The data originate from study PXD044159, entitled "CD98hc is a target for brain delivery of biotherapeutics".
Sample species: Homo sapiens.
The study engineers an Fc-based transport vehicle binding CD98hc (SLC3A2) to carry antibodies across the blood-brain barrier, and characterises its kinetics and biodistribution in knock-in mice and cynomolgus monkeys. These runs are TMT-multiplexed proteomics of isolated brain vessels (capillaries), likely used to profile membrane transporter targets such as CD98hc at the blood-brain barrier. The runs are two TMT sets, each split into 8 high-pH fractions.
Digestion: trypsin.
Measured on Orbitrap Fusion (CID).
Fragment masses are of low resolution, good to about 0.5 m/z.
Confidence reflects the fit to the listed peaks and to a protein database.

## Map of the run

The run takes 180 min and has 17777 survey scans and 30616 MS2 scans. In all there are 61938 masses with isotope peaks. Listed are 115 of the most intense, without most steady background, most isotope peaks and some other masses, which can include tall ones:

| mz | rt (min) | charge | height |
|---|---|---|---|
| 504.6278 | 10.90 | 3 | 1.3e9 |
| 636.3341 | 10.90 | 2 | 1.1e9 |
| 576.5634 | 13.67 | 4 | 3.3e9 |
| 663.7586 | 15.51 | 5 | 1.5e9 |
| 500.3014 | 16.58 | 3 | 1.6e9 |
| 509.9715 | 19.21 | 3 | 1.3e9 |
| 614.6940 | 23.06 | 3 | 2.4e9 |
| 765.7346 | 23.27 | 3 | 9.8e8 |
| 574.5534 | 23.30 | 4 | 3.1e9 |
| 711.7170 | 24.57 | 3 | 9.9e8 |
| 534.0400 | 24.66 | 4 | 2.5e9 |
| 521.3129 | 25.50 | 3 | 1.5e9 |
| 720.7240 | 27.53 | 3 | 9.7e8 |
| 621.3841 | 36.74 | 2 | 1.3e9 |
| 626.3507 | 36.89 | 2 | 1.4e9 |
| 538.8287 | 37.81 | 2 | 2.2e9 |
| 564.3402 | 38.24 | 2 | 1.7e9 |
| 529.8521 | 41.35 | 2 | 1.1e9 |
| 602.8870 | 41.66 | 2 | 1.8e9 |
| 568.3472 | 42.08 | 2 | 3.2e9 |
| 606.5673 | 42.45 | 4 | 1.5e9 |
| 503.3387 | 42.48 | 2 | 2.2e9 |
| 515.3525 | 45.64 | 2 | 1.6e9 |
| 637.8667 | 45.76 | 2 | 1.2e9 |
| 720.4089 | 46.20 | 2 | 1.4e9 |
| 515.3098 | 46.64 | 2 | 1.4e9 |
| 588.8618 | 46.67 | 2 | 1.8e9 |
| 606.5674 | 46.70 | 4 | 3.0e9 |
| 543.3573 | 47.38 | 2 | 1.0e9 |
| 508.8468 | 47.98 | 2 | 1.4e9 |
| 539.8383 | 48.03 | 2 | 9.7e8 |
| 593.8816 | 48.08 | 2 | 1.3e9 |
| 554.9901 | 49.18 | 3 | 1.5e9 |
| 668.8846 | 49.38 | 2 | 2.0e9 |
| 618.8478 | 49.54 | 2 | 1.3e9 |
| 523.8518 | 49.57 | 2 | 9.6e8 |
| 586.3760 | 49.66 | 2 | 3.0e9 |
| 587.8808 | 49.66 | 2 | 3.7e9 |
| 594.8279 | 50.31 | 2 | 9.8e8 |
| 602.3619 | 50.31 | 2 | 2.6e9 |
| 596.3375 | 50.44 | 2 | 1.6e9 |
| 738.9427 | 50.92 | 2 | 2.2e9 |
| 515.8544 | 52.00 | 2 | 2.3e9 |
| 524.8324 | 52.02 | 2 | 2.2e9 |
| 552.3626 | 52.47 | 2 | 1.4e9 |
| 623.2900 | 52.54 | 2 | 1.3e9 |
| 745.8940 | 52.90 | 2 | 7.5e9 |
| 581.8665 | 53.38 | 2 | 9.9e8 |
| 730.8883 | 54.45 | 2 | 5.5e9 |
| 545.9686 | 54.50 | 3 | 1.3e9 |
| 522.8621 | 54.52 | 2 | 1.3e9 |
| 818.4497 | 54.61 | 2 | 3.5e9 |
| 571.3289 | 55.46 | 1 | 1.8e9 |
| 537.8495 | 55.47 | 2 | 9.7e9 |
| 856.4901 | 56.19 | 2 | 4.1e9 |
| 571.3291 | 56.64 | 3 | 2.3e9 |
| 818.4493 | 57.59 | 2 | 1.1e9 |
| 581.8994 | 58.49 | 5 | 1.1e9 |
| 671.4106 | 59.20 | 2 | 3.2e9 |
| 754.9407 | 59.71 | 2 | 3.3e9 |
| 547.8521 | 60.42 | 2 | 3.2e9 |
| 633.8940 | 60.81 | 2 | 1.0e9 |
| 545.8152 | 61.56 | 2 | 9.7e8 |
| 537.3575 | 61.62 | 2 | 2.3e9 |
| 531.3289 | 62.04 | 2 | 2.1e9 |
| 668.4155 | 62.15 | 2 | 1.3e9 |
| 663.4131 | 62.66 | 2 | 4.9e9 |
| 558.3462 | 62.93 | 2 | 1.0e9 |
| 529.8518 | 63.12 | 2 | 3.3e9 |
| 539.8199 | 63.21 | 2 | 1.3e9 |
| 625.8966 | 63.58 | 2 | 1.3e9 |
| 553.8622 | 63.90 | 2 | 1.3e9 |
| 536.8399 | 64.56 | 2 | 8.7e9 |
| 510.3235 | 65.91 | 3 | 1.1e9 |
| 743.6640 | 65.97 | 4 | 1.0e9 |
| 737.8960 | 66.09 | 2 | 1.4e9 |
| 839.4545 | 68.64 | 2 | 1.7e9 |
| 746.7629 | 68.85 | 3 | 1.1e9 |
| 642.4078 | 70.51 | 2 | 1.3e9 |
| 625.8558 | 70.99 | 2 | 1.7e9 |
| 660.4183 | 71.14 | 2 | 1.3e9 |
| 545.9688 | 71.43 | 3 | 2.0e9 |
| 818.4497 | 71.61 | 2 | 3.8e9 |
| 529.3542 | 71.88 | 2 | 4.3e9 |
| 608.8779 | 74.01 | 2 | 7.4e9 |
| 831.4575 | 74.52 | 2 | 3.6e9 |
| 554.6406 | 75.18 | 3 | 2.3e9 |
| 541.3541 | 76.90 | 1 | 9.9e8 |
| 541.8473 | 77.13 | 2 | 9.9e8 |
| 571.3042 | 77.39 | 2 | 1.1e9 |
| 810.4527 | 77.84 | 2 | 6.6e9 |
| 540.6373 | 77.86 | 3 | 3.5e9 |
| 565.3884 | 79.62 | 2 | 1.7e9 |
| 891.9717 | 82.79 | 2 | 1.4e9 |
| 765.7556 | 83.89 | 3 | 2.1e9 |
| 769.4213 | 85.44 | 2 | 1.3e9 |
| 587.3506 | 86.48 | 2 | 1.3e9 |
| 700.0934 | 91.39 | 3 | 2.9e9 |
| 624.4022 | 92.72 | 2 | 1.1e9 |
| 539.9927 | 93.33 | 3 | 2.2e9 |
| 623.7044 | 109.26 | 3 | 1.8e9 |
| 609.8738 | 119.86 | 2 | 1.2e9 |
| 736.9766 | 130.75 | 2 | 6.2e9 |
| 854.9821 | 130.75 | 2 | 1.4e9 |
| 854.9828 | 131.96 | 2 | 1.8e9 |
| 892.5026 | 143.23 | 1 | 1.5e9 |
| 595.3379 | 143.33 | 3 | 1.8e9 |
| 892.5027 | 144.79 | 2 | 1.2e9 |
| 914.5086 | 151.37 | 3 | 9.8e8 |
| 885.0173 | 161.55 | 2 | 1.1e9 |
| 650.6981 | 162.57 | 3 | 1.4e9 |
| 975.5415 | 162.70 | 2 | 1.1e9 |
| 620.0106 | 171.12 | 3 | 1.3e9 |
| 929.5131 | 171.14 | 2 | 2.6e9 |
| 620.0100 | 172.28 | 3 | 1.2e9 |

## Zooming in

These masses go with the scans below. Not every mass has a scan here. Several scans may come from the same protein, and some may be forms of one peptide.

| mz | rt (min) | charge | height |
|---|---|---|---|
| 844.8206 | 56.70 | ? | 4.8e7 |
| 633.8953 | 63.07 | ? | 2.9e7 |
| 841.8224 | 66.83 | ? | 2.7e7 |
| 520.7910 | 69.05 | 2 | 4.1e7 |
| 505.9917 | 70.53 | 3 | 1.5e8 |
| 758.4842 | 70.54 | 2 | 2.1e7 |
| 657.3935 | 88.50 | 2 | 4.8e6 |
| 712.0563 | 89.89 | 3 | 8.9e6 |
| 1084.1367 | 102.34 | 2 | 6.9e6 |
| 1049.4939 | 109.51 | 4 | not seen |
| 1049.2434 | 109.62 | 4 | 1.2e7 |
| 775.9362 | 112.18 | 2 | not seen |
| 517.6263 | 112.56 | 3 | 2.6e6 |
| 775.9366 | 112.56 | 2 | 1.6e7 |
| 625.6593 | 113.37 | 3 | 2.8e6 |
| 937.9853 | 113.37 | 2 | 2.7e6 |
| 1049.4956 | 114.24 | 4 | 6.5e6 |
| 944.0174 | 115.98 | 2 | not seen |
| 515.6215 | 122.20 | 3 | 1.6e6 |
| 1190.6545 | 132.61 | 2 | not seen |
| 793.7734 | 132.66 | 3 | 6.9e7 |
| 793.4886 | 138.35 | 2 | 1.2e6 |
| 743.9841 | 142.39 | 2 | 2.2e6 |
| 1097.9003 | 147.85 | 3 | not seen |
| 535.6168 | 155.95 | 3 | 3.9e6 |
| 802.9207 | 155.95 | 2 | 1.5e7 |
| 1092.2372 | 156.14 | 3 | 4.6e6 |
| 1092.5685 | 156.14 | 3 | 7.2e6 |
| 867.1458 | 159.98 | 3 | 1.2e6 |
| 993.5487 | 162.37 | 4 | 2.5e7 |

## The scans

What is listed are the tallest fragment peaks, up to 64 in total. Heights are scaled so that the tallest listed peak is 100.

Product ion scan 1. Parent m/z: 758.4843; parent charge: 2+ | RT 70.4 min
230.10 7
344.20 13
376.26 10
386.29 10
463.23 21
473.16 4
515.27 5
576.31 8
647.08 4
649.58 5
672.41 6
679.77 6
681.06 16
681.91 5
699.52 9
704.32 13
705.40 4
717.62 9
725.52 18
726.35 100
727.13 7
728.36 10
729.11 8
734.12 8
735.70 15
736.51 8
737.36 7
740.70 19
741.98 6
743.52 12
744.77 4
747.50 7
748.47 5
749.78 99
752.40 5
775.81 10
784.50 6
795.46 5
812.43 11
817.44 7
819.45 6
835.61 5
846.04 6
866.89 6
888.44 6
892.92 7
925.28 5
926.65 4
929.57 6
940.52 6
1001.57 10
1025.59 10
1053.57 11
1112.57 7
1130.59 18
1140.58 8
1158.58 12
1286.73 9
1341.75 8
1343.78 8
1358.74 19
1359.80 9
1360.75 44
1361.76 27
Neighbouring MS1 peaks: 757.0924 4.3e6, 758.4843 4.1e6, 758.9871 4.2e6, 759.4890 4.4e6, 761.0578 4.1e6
Proposed sequence: [+229.1629]-RELAIQISK[+229.1629], very high
Annotated peaks: 376.26 (y1), 386.29 (b1), 463.23 (y2), 515.27 (b2), 576.31 (y3), 704.32 (y4), 705.40 (y4 13C), 749.78 (precursor-H2O^2), 784.50 (a5), 795.46 (b5-NH3), 812.43 (b5), 817.44 (y5), 888.44 (y6), 940.52 (b6), 1001.57 (y7), 1025.59 (a7), 1053.57 (b7), 1130.59 (y8), 1140.58 (b8)

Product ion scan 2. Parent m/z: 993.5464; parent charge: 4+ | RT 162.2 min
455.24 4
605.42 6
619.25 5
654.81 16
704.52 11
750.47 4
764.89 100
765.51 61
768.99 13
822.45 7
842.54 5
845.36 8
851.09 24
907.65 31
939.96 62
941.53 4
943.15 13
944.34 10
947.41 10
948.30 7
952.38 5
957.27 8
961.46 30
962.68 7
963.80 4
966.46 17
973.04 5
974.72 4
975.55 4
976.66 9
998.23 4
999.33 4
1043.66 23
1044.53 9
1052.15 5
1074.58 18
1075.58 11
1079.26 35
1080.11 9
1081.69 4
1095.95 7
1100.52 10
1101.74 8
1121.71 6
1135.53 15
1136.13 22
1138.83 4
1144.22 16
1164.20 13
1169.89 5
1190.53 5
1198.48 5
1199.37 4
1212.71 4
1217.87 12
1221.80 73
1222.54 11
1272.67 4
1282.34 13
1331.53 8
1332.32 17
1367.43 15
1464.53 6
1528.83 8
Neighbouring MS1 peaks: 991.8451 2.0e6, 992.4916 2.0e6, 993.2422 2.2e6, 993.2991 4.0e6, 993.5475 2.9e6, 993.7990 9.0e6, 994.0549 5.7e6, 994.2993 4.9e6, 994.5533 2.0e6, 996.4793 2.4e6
Proposed sequence: unassigned

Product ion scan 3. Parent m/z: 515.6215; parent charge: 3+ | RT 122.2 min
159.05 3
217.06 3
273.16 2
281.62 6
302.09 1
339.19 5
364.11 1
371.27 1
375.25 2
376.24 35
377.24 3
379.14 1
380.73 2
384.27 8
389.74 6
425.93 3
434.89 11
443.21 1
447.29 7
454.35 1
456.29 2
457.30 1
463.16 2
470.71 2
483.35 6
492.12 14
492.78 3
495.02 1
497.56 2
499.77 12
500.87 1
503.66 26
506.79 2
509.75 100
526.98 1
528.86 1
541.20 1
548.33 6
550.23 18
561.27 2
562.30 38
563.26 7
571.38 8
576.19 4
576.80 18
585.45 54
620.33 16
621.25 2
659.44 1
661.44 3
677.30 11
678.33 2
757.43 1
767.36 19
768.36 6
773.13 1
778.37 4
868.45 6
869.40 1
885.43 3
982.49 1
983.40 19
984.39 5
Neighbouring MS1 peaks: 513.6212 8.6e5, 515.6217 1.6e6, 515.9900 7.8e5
Proposed sequence: [+229.1629]-NLYFTDWK[+229.1629], very high
Annotated peaks: 159.05 (imm. W), 281.62 (y2^2), 339.19 (y3^2), 375.25 (b4-H2O^2), 376.24 (y1), 377.24 (y1 13C), 380.73 (y4-H2O^2), 384.27 (b4^2), 389.74 (y4^2), 434.89 (b5^2), 483.35 (b6-H2O^2), 492.12 (b6^2), 509.75 (precursor-H2O^3), 562.30 (y2), 563.26 (y2 13C), 585.45 (b7^2), 620.33 (b3), 621.25 (b3 13C), 677.30 (y3), 678.33 (y3 13C), 767.36 (b4), 768.36 (b4 13C), 778.37 (y4), 868.45 (b5), 869.40 (b5 13C), 983.40 (b6), 984.39 (b6 13C)

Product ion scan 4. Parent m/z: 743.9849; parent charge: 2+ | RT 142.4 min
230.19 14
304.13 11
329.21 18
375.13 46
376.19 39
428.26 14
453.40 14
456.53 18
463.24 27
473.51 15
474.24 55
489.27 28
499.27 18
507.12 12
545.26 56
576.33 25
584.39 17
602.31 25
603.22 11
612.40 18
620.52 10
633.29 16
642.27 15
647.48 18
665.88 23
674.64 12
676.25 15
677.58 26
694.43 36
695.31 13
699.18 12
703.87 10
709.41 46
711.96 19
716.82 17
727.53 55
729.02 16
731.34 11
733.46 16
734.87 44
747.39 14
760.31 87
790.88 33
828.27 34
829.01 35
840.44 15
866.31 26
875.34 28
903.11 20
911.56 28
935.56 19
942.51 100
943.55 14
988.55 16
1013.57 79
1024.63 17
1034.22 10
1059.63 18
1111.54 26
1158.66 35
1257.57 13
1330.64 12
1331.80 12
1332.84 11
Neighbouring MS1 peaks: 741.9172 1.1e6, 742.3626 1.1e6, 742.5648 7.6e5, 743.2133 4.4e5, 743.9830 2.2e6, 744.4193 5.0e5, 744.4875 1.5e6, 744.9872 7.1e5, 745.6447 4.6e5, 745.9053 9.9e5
Proposed sequence: [+229.1629]-VVALDLAISK[+229.1629], very high
Annotated peaks: 329.21 (b1), 428.26 (b2), 463.24 (y2), 499.27 (b3), 576.33 (y3), 584.39 (a4), 612.40 (b4), 647.48 (y4), 709.41 (b5-H2O), 727.53 (b5), 734.87 (precursor-H2O^2), 760.31 (y5), 840.44 (b6), 875.34 (y6), 911.56 (b7), 988.55 (y7), 1024.63 (b8), 1059.63 (y8), 1111.54 (b9), 1158.66 (y9)

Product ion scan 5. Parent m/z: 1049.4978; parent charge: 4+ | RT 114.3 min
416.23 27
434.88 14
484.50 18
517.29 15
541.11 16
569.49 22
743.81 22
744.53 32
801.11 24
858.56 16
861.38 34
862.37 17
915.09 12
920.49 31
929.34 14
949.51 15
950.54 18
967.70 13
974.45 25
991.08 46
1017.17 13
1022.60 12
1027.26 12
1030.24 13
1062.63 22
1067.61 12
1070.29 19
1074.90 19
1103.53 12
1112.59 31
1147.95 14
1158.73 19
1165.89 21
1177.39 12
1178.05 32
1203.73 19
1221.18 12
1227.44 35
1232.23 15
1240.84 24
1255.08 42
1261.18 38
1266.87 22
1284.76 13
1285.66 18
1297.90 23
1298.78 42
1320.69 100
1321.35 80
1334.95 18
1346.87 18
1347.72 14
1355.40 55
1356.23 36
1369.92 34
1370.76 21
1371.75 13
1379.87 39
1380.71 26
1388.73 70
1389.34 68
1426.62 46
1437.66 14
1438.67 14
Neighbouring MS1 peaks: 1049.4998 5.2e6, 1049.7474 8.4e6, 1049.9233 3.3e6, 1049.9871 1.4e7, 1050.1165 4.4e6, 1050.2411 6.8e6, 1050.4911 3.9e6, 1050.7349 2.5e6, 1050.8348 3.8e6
Proposed sequence: [+229.1629]-LYGITTALSQC[+57.0215]PQGHNYC[+57.0215]SVNNGGC[+57.0215]THLC[+57.0215]LATPGSR isolated at M+1, low; or [+229.1629]-LYGITTALSQC[+57.0215]PQGHNYC[+57.0215]SVNN[+0.9840]GGC[+57.0215]THLC[+57.0215]LATPGSR, very low
Annotated peaks under the best match: 416.23 (y4), 517.29 (y5), 743.81 (y14^2), 801.11 (y15^2), 861.38 (y8), 862.37 (y8 13C), 949.51 (b7), 974.45 (y9), 1062.63 (b8), 1067.61 (b17^2), 1112.59 (y20^2), 1147.95 (b18^2), 1240.84 (b20^2), 1266.87 (y23^2), 1284.76 (y35^3), 1297.90 (b21^2), 1437.66 (b11), 1438.67 (b11 13C)

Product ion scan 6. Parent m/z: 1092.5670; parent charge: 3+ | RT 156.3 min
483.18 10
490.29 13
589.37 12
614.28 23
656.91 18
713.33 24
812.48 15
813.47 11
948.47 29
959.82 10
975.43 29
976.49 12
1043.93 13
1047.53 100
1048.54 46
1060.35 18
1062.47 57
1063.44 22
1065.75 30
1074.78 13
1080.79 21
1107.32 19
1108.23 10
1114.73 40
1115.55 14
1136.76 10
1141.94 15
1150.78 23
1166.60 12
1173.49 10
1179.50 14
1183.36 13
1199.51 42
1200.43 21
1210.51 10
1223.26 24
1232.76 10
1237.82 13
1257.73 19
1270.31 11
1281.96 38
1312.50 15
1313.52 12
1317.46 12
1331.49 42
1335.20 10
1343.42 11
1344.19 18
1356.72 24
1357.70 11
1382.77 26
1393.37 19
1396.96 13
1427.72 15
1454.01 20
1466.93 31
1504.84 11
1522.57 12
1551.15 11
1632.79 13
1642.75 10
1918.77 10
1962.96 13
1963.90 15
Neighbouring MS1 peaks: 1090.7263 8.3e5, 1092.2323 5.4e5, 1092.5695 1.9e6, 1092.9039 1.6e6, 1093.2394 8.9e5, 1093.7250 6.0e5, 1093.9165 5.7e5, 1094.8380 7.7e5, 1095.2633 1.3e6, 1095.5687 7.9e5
Proposed sequence: [+229.1629]-IFVGSSQVPIVFENTDLHSYVVMNHGR isolated at M+1, very high
Annotated peaks: 483.18 (y4), 490.29 (b2), 589.37 (b3), 614.28 (y5), 656.91 (y11^2), 713.33 (y6), 812.48 (y7), 948.47 (b7), 959.82 (y16^2), 975.43 (y8), 976.49 (y8 13C), 1047.53 (b8), 1048.54 (b8 13C), 1062.47 (y9), 1063.44 (y9 13C), 1107.32 (b18^2), 1114.73 (y19^2), 1150.78 (b19^2), 1199.51 (y10), 1200.43 (y10 13C), 1223.26 (b20-H2O^2), 1257.73 (b10), 1281.96 (b21^2), 1312.50 (y11), 1313.52 (y11 13C), 1331.49 (b22^2), 1356.72 (b11), 1357.70 (b11 13C), 1393.37 (y25^2), 1396.96 (b23^2), 1427.72 (y12), 1454.01 (b24^2), 1466.93 (y26^2), 1522.57 (b25^2), 1551.15 (b26^2), 1632.79 (b13), 1642.75 (y14), 1918.77 (y16), 1962.96 (b16), 1963.90 (b16 13C)

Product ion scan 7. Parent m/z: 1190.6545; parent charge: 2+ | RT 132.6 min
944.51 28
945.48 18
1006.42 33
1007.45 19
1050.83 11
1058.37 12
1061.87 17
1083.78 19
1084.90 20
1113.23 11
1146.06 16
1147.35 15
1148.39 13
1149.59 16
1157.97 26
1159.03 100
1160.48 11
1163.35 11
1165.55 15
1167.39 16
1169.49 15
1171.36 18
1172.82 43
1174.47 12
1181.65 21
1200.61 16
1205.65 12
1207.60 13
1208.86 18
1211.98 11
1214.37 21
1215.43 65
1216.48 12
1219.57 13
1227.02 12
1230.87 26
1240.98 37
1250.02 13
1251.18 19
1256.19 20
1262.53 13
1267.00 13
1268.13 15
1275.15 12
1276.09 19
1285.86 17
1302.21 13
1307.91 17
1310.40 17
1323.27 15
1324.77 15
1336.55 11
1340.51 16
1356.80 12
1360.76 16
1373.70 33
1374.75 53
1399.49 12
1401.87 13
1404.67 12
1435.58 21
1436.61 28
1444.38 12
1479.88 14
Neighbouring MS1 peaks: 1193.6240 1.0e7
Proposed sequence: no reliable match

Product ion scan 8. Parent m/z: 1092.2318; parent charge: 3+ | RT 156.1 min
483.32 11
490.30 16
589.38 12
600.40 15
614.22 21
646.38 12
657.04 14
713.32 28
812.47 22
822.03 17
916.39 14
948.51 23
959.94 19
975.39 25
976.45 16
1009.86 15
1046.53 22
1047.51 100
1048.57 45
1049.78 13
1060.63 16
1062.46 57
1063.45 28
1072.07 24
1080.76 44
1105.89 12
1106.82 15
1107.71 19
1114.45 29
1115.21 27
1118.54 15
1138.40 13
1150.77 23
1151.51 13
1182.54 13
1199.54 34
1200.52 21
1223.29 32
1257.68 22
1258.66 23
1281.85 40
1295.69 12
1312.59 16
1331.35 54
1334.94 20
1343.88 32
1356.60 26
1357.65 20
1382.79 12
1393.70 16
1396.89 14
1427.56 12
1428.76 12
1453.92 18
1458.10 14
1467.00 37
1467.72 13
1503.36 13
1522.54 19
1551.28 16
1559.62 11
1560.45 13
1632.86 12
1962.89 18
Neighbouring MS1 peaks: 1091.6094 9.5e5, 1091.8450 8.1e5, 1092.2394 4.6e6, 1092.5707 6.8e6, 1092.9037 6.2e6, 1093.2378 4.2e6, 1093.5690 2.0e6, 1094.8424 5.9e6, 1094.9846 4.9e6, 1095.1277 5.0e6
Proposed sequence: [+229.1629]-IFVGSSQVPIVFENTDLHSYVVMNHGR, very high
Annotated peaks: 483.32 (y4), 490.30 (b2), 589.38 (b3), 600.40 (y10^2), 614.22 (y5), 646.38 (b4), 657.04 (y11^2), 713.32 (y6), 812.47 (y7), 822.03 (y14^2), 948.51 (b7), 959.94 (y16^2), 975.39 (y8), 976.45 (y8 13C), 1047.51 (b8), 1048.57 (b8 13C), 1062.46 (y9), 1063.45 (y9 13C), 1114.45 (y19^2), 1150.77 (b19^2), 1182.54 (y10-NH3), 1199.54 (y10), 1200.52 (y10 13C), 1223.29 (b20-H2O^2), 1257.68 (b10), 1281.85 (b21^2), 1312.59 (y11), 1331.35 (b22^2), 1343.88 (y24^2), 1396.89 (b23^2), 1427.56 (y12), 1453.92 (b24^2), 1467.00 (y26^2), 1522.54 (b25^2), 1551.28 (b26^2), 1632.86 (b13), 1962.89 (b16)

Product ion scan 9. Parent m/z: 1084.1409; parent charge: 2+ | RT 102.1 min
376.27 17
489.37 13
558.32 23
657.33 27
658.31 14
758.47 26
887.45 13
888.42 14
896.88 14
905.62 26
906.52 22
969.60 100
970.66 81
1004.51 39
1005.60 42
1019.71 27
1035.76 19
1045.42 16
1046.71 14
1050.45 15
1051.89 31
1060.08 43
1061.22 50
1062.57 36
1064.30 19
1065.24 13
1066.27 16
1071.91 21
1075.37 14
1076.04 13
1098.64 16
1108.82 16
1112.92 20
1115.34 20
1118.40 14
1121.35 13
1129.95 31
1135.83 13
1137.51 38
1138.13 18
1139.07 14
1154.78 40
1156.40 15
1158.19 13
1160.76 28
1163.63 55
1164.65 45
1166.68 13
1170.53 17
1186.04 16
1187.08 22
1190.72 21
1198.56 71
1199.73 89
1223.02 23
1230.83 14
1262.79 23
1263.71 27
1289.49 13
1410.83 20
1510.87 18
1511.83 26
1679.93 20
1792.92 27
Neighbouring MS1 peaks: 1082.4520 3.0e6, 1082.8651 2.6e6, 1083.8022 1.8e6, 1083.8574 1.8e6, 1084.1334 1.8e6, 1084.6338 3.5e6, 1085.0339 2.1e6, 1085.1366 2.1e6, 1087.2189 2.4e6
Proposed sequence: [+229.1629]-QAEVTFVGHPGNLVIK[+229.1629], very high
Annotated peaks: 376.27 (y1), 489.37 (y2), 558.32 (b3), 657.33 (b4), 658.31 (b4 13C), 758.47 (b5), 887.45 (b6-H2O), 888.42 (b6-NH3), 905.62 (y15^2 or b6), 969.60 (y7), 1004.51 (b7), 1075.37 (precursor-H2O^2), 1163.63 (y9), 1164.65 (y9 13C), 1198.56 (b9), 1262.79 (y10), 1510.87 (y12)

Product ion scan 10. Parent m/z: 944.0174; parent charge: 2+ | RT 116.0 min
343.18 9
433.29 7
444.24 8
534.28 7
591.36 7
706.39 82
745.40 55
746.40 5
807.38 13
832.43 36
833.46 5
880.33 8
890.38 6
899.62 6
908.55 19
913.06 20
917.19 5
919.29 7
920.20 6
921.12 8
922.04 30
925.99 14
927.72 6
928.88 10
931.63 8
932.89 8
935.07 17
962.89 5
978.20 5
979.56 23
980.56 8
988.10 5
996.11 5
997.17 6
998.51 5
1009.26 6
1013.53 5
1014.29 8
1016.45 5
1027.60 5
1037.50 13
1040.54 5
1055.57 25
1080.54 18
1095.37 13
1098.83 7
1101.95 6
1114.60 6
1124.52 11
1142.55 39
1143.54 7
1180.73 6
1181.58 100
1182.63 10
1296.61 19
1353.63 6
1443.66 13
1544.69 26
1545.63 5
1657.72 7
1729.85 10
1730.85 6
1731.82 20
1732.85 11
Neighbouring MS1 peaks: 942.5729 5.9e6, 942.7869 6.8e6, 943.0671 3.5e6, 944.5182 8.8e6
Proposed sequence: [+229.1629]-LTFDTTFSPNTGK[+229.1629], very high
Annotated peaks: 343.18 (b1), 433.29 (y2), 444.24 (b2), 534.28 (y3), 591.36 (b3), 706.39 (b4), 745.40 (y5), 746.40 (y5 13C), 807.38 (b5), 832.43 (y6), 833.46 (y6 13C), 890.38 (b6-H2O), 908.55 (b6), 935.07 (precursor-H2O^2), 979.56 (y7), 980.56 (y7 13C), 1027.60 (a7), 1037.50 (b7-H2O), 1055.57 (b7), 1080.54 (y8), 1114.60 (a8), 1124.52 (b8-H2O), 1142.55 (b8), 1143.54 (b8 13C), 1181.58 (y9), 1182.63 (y9 13C), 1296.61 (y10), 1353.63 (b10), 1443.66 (y11), 1544.69 (y12), 1545.63 (y12 13C)

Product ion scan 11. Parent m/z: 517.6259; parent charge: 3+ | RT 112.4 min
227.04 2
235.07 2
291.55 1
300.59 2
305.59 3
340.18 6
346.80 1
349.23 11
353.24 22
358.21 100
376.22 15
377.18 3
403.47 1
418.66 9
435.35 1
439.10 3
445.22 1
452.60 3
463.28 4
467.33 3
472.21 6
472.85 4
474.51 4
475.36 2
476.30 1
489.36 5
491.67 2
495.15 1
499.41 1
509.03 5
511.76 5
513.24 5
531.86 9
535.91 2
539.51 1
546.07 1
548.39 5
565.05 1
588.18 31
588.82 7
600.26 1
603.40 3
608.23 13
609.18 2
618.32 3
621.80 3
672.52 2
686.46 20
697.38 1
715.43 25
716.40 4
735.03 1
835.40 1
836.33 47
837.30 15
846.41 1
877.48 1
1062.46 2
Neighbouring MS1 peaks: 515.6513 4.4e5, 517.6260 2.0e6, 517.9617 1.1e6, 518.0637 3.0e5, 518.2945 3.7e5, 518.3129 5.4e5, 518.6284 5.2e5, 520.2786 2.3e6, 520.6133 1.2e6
Proposed sequence: [+229.1629]-SGSFPMPELK[+229.1629], very high
Annotated peaks: 353.24 (b5^2), 358.21 (y1-H2O or y4^2), 376.22 (y1), 377.18 (y1 13C), 418.66 (b6^2), 463.28 (y6-H2O^2), 467.33 (b7^2), 489.36 (y2), 531.86 (b8^2), 588.18 (b9^2), 608.23 (b4), 609.18 (b4 13C), 618.32 (y3), 715.43 (y4), 716.40 (y4 13C), 836.33 (b6), 837.30 (b6 13C), 846.41 (y5), 1062.46 (b8)

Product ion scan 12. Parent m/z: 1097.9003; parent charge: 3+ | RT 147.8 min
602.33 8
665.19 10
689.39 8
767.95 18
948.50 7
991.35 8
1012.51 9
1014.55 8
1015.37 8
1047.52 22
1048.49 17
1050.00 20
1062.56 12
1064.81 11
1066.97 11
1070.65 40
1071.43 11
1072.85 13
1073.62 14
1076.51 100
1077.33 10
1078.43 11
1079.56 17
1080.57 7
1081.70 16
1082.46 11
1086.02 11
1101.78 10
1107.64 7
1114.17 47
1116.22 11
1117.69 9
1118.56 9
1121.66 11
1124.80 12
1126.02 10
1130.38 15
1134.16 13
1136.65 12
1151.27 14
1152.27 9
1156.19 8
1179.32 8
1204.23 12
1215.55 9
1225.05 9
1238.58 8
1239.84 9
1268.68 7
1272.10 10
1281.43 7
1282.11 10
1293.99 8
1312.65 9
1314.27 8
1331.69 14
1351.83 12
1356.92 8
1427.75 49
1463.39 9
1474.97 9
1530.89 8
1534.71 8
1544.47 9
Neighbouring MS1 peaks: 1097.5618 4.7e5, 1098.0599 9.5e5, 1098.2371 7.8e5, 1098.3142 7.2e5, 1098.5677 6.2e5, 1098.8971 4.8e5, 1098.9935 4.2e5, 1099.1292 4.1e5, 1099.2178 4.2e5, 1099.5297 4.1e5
Proposed sequence: [+229.1629]-IFVGSSQVPIVFEN[+0.9840]TDLHSYVVM[+15.9949]NHGR, very low; or [+229.1629]-IFVGSSQVPIVFENTDLHSYVVM[+15.9949]NHGR isolated at M+1, very low
Annotated peaks under the best match: 948.50 (b7), 991.35 (y8), 1047.52 (b8), 1048.49 (b8 13C), 1078.43 (y9), 1107.64 (b18^2), 1114.17 (y19-H2O^2), 1151.27 (b19^2), 1215.55 (y10), 1282.11 (b21^2), 1331.69 (b22^2), 1356.92 (b11), 1530.89 (b25^2)

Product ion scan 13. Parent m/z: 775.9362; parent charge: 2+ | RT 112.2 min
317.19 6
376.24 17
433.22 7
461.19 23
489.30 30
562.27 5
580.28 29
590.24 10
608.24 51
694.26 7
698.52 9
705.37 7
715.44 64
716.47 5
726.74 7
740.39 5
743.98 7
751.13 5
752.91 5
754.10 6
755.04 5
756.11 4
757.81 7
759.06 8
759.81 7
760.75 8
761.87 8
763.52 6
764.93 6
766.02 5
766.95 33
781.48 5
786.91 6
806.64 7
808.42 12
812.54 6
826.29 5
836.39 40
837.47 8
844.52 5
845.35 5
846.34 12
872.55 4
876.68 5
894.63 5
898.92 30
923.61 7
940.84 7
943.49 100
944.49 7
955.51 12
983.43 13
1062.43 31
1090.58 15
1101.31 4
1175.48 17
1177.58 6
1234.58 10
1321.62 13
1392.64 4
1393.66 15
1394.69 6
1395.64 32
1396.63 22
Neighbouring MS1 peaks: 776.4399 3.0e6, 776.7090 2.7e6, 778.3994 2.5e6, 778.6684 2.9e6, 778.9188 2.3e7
Same neutral mass as scan 11, at another charge and at about the same time. Recurring here: scan 11's b4, b6, b8, y1, y2, y4 and y5.
Proposed sequence: [+229.1629]-SGSFPMPELK[+229.1629], very high
Annotated peaks: 317.19 (b1), 376.24 (y1), 433.22 (a3), 461.19 (b3), 489.30 (y2), 580.28 (a4), 590.24 (b4-H2O), 608.24 (b4), 705.37 (b5), 715.44 (y4), 716.47 (y4 13C), 766.95 (precursor-H2O^2), 808.42 (a6), 836.39 (b6), 837.47 (b6 13C), 846.34 (y5), 943.49 (y6), 944.49 (y6 13C), 1062.43 (b8), 1090.58 (y7), 1175.48 (b9), 1177.58 (y8), 1234.58 (y9)

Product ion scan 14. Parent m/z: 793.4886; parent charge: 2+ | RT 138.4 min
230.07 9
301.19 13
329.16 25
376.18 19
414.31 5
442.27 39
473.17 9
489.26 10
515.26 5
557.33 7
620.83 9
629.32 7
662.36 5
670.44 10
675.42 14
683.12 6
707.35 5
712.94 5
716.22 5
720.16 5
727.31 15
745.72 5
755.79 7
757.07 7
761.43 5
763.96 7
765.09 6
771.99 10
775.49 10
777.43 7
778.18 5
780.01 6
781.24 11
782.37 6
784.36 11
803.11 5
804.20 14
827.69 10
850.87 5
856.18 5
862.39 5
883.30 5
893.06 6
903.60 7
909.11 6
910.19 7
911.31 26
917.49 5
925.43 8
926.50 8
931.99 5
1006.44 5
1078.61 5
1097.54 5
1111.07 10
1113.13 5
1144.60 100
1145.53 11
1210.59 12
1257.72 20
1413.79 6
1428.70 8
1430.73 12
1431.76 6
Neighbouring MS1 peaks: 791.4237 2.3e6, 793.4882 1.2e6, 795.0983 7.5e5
Proposed sequence: [+229.1629]-VIPSGVEWIK[+229.1629], very high
Annotated peaks: 301.19 (a1), 329.16 (b1), 376.18 (y1), 414.31 (a2), 442.27 (b2), 489.26 (y2), 515.26 (y7-H2O^2), 629.32 (y9^2), 675.42 (y3), 782.37 (b6), 784.36 (precursor-H2O^2), 903.60 (y5), 911.31 (b7), 1097.54 (b8), 1144.60 (y8), 1145.53 (y8 13C), 1210.59 (b9), 1257.72 (y9)

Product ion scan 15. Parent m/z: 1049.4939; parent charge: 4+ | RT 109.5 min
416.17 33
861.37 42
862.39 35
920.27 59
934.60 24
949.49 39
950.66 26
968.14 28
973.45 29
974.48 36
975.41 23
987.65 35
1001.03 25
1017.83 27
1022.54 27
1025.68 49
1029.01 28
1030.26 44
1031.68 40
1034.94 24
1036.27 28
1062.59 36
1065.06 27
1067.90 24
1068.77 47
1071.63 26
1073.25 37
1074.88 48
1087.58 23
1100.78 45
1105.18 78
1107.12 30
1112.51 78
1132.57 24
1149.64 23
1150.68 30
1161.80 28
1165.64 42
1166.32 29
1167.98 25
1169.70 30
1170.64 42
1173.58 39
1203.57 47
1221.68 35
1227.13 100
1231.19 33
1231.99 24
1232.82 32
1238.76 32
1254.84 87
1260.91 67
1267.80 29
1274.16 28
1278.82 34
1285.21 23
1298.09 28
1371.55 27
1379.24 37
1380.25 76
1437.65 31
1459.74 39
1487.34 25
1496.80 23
Proposed sequence: [+229.1629]-LYGITTALSQC[+57.0215]PQGHNYC[+57.0215]SVNNGGC[+57.0215]THLC[+57.0215]LATPGSR isolated at M+1, very low; or [+229.1629]-LYGITTALSQ[+0.9840]C[+57.0215]PQGHNYC[+57.0215]SVNNGGC[+57.0215]THLC[+57.0215]LATPGSR, very low; or [+229.1629]-LYGITTALSQC[+57.0215]PQGHN[+0.9840]YC[+57.0215]SVNNGGC[+57.0215]THLC[+57.0215]LATPGSR, very low; or [+229.1629]-LYGITTALSQC[+57.0215]PQ[+0.9840]GHNYC[+57.0215]SVNNGGC[+57.0215]THLC[+57.0215]LATPGSR, very low
Annotated peaks under the best match: 416.17 (y4), 861.37 (y8), 949.49 (b7), 950.66 (b7 13C), 974.48 (y9), 975.41 (y9 13C), 1062.59 (b8), 1067.90 (b17^2), 1112.51 (y20^2), 1149.64 (b9), 1169.70 (y21^2), 1173.58 (y32^3), 1298.09 (b21^2), 1379.24 (y25^2), 1437.65 (b11)

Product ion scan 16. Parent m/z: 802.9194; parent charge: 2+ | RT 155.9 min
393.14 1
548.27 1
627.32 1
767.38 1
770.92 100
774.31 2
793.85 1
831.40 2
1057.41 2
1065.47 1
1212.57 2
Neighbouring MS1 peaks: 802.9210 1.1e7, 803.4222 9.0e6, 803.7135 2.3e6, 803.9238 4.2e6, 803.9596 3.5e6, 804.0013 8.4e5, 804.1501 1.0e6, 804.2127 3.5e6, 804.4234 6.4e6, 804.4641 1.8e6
Proposed sequence: [+229.1629]-YFSFPGELLM[+15.9949]R, high
Annotated peaks: 393.14 (b1), 548.27 (y4), 627.32 (b3), 774.31 (b4), 831.40 (y7), 1057.41 (b7), 1065.47 (y9), 1212.57 (y10)

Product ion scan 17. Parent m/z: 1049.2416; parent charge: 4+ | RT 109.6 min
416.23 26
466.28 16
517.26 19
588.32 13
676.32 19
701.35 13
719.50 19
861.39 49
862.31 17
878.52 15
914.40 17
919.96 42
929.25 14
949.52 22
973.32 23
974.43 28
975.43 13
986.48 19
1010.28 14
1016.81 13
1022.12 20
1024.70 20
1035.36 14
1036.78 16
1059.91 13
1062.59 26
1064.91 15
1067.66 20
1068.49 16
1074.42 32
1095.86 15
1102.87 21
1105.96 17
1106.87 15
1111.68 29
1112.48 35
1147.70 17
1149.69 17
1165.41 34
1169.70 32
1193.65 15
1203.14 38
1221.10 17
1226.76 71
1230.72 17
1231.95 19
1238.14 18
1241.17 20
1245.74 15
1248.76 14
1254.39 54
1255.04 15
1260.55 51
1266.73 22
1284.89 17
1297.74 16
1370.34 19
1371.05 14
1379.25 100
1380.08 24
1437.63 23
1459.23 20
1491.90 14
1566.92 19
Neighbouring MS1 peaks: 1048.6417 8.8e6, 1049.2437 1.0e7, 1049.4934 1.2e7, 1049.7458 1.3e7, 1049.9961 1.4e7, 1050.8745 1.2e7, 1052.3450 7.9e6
Proposed sequence: [+229.1629]-LYGITTALSQC[+57.0215]PQGHNYC[+57.0215]SVNNGGC[+57.0215]THLC[+57.0215]LATPGSR, very high
Annotated peaks: 416.23 (y4), 517.26 (y5), 588.32 (y6), 676.32 (b4), 701.35 (y7), 861.39 (y8), 862.31 (y8 13C), 878.52 (b6), 919.96 (y25^3), 929.25 (b15^2), 949.52 (b7), 973.32 (y26^3), 974.43 (y9), 975.43 (y9 13C), 1022.12 (y19-H2O^2), 1062.59 (b8), 1067.66 (b17^2), 1074.42 (b27^3), 1111.68 (y10), 1112.48 (y20^2), 1147.70 (b18^2), 1149.69 (b9), 1165.41 (b29^3), 1169.70 (y21^2), 1203.14 (b30^3), 1226.76 (b31^3), 1238.14 (y22^2), 1260.55 (b32^3), 1266.73 (y23^2), 1284.89 (y35^3), 1297.74 (b21^2), 1379.25 (y25^2), 1437.63 (b11), 1459.23 (y26^2), 1491.90 (b25^2), 1566.92 (y28^2)

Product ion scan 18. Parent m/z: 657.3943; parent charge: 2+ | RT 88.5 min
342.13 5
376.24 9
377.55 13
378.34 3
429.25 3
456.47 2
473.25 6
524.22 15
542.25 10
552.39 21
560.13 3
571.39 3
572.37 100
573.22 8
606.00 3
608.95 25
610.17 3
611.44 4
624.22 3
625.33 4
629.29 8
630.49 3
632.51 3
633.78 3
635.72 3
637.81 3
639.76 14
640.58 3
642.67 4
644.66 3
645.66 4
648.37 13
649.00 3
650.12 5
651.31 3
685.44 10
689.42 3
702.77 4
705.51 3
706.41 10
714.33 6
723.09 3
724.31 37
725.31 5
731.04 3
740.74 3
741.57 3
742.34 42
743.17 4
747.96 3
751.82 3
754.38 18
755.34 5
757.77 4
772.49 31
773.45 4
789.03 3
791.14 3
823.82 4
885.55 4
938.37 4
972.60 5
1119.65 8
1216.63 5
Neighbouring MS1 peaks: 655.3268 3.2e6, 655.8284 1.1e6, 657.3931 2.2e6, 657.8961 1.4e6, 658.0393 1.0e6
Proposed sequence: GHFSISIPVK[+229.1629], very high
Annotated peaks: 342.13 (b3), 376.24 (y1), 429.25 (b4), 524.22 (b5-H2O), 542.25 (b5), 572.37 (y3), 573.22 (y3 13C), 629.29 (b6), 630.49 (b6 13C), 648.37 (precursor-H2O^2), 685.44 (y4), 714.33 (a7), 724.31 (b7-H2O), 725.31 (b7-H2O 13C), 742.34 (b7), 743.17 (b7 13C), 772.49 (y5), 773.45 (y5 13C), 885.55 (y6), 972.60 (y7), 1119.65 (y8)

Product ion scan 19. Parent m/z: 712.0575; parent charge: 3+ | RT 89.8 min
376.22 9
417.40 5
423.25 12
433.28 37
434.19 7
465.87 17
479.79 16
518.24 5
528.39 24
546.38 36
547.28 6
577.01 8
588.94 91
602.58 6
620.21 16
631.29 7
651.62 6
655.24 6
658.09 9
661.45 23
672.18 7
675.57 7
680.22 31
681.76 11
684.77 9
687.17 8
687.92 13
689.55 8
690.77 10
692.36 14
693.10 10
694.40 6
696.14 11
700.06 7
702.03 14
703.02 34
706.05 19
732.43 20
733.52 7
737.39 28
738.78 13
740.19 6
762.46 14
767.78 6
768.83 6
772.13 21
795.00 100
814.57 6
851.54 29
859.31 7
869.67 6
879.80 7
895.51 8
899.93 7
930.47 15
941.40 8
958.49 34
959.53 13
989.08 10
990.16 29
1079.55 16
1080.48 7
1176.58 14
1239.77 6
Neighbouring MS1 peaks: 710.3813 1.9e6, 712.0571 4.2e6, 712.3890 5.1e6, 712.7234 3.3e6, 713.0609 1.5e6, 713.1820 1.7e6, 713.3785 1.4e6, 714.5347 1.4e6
Proposed sequence: [+229.1629]-ARPMC[+57.0215]IPPSYADLGK[+229.1629], very high
Annotated peaks: 376.22 (y1), 423.25 (b5^2), 433.28 (y2), 434.19 (y2 13C), 479.79 (b6^2), 528.39 (b7^2 or y3-H2O), 546.38 (y3), 547.28 (y3 13C), 577.01 (b8^2), 588.94 (y9^2), 620.21 (b9^2), 661.45 (y4), 702.03 (b10^2), 706.05 (precursor-H2O^3), 732.43 (y5), 733.52 (y5 13C), 737.39 (b11^2), 795.00 (b12^2), 851.54 (b13^2), 895.51 (y6), 930.47 (a6), 941.40 (b6-NH3), 958.49 (b6), 959.53 (b6 13C), 1079.55 (y8), 1080.48 (y8 13C), 1176.58 (y9), 1239.77 (b9)

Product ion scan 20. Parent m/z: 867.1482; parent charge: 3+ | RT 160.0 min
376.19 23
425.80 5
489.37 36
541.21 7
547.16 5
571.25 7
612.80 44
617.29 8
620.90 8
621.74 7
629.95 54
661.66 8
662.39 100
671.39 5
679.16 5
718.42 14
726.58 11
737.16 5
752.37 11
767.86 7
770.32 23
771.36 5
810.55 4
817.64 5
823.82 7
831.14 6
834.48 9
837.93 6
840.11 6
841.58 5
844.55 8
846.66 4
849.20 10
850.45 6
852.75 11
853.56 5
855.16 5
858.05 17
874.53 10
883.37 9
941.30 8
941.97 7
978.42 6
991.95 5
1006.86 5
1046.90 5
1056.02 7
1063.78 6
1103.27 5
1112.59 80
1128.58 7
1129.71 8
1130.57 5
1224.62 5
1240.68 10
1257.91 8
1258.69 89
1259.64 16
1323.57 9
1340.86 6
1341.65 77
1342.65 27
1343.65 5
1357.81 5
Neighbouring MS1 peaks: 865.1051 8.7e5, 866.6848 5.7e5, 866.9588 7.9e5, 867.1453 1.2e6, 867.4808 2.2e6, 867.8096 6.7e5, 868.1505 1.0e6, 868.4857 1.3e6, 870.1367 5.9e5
Proposed sequence: [+229.1629]-ATGMFLQYTVPGTEGVTQLK[+229.1629], very high
Annotated peaks: 376.19 (y1), 489.37 (y2), 617.29 (y3), 620.90 (y10-H2O^2), 629.95 (y10^2), 662.39 (b10-H2O^2), 718.42 (y4), 817.64 (y5), 874.53 (y6), 883.37 (b15-H2O^2 or b15-NH3^2), 978.42 (b7), 991.95 (b17^2), 1056.02 (b18^2), 1112.59 (b19^2), 1224.62 (b9-H2O), 1240.68 (y10-H2O), 1258.69 (y10), 1259.64 (y10 13C), 1323.57 (b10-H2O), 1341.65 (b10), 1342.65 (b10 13C), 1357.81 (y11)

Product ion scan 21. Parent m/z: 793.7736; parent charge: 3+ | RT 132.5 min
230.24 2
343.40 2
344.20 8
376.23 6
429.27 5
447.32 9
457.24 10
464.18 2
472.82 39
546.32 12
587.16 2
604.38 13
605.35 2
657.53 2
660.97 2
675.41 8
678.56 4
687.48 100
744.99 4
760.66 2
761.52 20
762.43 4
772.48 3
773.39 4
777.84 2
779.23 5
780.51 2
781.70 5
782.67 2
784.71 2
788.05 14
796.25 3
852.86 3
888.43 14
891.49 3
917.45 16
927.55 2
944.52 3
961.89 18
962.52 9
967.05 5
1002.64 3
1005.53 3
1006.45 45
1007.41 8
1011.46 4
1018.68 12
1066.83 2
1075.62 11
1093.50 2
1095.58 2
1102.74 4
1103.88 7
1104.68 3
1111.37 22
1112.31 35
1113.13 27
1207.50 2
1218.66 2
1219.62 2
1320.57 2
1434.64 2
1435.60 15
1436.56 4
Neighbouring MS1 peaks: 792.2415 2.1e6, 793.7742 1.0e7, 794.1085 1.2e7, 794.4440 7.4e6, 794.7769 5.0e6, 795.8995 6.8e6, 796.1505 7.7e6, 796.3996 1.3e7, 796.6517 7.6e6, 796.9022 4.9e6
Proposed sequence: [+229.1629]-NIFWTDSNLDRIEVAK[+229.1629], very high
Annotated peaks: 344.20 (b1), 376.23 (y1), 447.32 (y2), 457.24 (b2), 472.82 (y6^2), 546.32 (y3), 604.38 (b3 or b8^2), 675.41 (y4), 687.48 (y10^2), 744.99 (y11^2), 772.48 (b4-H2O), 773.39 (b4-NH3), 796.25 (b11^2), 852.86 (b12^2), 888.43 (y13^2), 891.49 (b5), 917.45 (b13^2), 944.52 (y6), 961.89 (y14^2), 967.05 (b14^2), 1002.64 (b15^2), 1006.45 (b6), 1007.41 (b6 13C), 1018.68 (y15^2), 1075.62 (b7-H2O), 1093.50 (b7), 1435.60 (b10), 1436.56 (b10 13C)

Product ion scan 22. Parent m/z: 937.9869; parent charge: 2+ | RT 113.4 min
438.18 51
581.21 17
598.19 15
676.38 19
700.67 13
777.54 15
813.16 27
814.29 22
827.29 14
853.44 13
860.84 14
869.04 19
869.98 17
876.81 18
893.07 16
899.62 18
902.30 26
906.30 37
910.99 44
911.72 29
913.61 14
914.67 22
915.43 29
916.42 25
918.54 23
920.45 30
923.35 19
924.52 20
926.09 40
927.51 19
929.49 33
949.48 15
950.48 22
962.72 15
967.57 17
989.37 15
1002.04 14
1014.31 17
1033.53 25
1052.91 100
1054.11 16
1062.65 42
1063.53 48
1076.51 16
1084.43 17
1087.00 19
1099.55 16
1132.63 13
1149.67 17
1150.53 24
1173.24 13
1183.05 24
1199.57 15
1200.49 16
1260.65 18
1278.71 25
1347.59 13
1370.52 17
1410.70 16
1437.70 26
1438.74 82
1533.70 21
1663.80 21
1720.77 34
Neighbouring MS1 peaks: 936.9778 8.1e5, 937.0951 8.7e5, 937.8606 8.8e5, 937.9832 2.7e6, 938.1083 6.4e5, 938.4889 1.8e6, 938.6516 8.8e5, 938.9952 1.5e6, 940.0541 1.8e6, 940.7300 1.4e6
Compared with scan 17, the neutral mass is about 2318.98 Da lighter. Recurring here: that scan's b4, b7, b8, b9 and b11.
Proposed sequence: [+229.1629]-LYGITTALSQC[+57.0215]PQGH, very high
Annotated peaks: 438.18 (y4), 581.21 (y5-NH3), 598.19 (y5), 676.38 (b4), 777.54 (b5), 813.16 (y7), 926.09 (y8), 949.48 (b7), 1062.65 (b8), 1149.67 (b9), 1199.57 (y11), 1260.65 (b10-NH3), 1437.70 (b11)

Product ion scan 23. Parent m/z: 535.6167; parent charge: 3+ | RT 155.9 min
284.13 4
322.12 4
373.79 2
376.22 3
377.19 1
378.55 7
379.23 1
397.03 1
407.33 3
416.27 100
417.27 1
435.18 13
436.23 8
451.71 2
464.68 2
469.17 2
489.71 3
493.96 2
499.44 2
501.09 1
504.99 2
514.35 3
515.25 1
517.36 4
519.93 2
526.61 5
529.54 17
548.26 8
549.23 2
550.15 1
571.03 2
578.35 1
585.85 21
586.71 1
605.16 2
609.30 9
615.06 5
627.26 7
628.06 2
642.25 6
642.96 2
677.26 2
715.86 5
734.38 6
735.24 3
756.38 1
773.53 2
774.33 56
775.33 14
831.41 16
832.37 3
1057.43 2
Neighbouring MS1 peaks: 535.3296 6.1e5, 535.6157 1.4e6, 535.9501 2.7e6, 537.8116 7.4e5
Same neutral mass as scan 16, at another charge and at about the same time. Shared peaks include that scan's b3, b4, b7, y4 and y7.
Proposed sequence: [+229.1629]-YFSFPGELLM[+15.9949]R, very high
Annotated peaks: 322.12 (y2), 407.33 (y7-H2O^2), 416.27 (y7^2), 435.18 (y3), 464.68 (b6^2), 489.71 (y8^2), 548.26 (y4), 549.23 (y4 13C), 585.85 (b8^2), 609.30 (b3-H2O), 627.26 (b3), 628.06 (b3 13C), 642.25 (b9^2), 677.26 (y5), 715.86 (b10^2), 734.38 (y6), 735.24 (y6 13C), 774.33 (b4), 775.33 (b4 13C), 831.41 (y7), 832.37 (y7 13C), 1057.43 (b7)

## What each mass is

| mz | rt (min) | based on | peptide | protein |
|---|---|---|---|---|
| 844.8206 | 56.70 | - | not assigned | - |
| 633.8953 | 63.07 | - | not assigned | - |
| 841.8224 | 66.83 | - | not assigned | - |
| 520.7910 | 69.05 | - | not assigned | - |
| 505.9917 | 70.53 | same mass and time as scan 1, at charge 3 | [+229.1629]-RELAIQISK[+229.1629] | ITGA1 |
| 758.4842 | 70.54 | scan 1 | [+229.1629]-RELAIQISK[+229.1629] | ITGA1 |
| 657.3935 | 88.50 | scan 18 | GHFSISIPVK[+229.1629] | A2M |
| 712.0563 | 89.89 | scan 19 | [+229.1629]-ARPMC[+57.0215]IPPSYADLGK[+229.1629] | VDAC2 |
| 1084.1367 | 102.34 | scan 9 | [+229.1629]-QAEVTFVGHPGNLVIK[+229.1629] | NID1 |
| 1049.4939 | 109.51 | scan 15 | [+229.1629]-LYGITTALSQC[+57.0215]PQGHNYC[+57.0215]SVNNGGC[+57.0215]THLC[+57.0215]LATPGSR isolated at M+1 (only a guess) | NID1, if the peptide is right |
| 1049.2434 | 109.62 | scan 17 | [+229.1629]-LYGITTALSQC[+57.0215]PQGHNYC[+57.0215]SVNNGGC[+57.0215]THLC[+57.0215]LATPGSR | NID1 |
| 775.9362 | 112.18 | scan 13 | [+229.1629]-SGSFPMPELK[+229.1629] | ITGA1 |
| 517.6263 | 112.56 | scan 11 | [+229.1629]-SGSFPMPELK[+229.1629] | ITGA1 |
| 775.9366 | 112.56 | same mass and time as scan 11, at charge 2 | [+229.1629]-SGSFPMPELK[+229.1629] | ITGA1 |
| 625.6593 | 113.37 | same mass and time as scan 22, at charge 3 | [+229.1629]-LYGITTALSQC[+57.0215]PQGH | NID1 |
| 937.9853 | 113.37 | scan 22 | [+229.1629]-LYGITTALSQC[+57.0215]PQGH | NID1 |
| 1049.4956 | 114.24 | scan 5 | [+229.1629]-LYGITTALSQC[+57.0215]PQGHNYC[+57.0215]SVNNGGC[+57.0215]THLC[+57.0215]LATPGSR isolated at M+1 (uncertain) | NID1, if the peptide is right |
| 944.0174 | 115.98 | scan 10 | [+229.1629]-LTFDTTFSPNTGK[+229.1629] | VDAC2 |
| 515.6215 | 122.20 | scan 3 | [+229.1629]-NLYFTDWK[+229.1629] | NID1 |
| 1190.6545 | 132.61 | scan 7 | not assigned | - |
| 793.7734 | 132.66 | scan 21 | [+229.1629]-NIFWTDSNLDRIEVAK[+229.1629] | NID1 |
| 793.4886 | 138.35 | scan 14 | [+229.1629]-VIPSGVEWIK[+229.1629] | SQOR |
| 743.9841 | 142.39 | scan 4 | [+229.1629]-VVALDLAISK[+229.1629] | NID1 |
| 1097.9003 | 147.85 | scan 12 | [+229.1629]-IFVGSSQVPIVFEN[+0.9840]TDLHSYVVM[+15.9949]NHGR (only a guess) | NID1, if the peptide is right |
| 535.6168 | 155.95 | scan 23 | [+229.1629]-YFSFPGELLM[+15.9949]R | SLC1A3 (or a close relative) |
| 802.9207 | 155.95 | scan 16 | [+229.1629]-YFSFPGELLM[+15.9949]R | SLC1A3 (or a close relative) |
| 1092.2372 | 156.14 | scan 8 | [+229.1629]-IFVGSSQVPIVFENTDLHSYVVMNHGR | NID1 |
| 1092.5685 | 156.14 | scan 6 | [+229.1629]-IFVGSSQVPIVFENTDLHSYVVMNHGR isolated at M+1 | NID1 |
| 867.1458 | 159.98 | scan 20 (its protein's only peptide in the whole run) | [+229.1629]-ATGMFLQYTVPGTEGVTQLK[+229.1629] | ZFYVE21 (rests on one peptide) |
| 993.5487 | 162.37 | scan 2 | not assigned | - |

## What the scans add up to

- Scans 1, 11 and 13: 2 peptides of Integrin alpha-1 (ITGA1, P56199). These scans cover residues 992-1001 and 1125-1133 of its 1179 residues.
- Scans 3, 4, 6, 8, 9, 17, 21 and 22: 7 peptides of Nidogen-1 (NID1, P14543). These scans cover residues 442-468, 519-534, 1034-1049, 1162-1169, 1173-1182 and 1195-1230 of its 1247 residues. Scans 5, 12 and 15 may belong here too.
- Scans 10 and 19: 2 peptides of Non-selective voltage-gated ion channel VDAC2 (VDAC2, P45880). These scans cover residues 9-23 and 108-120 of its 294 residues.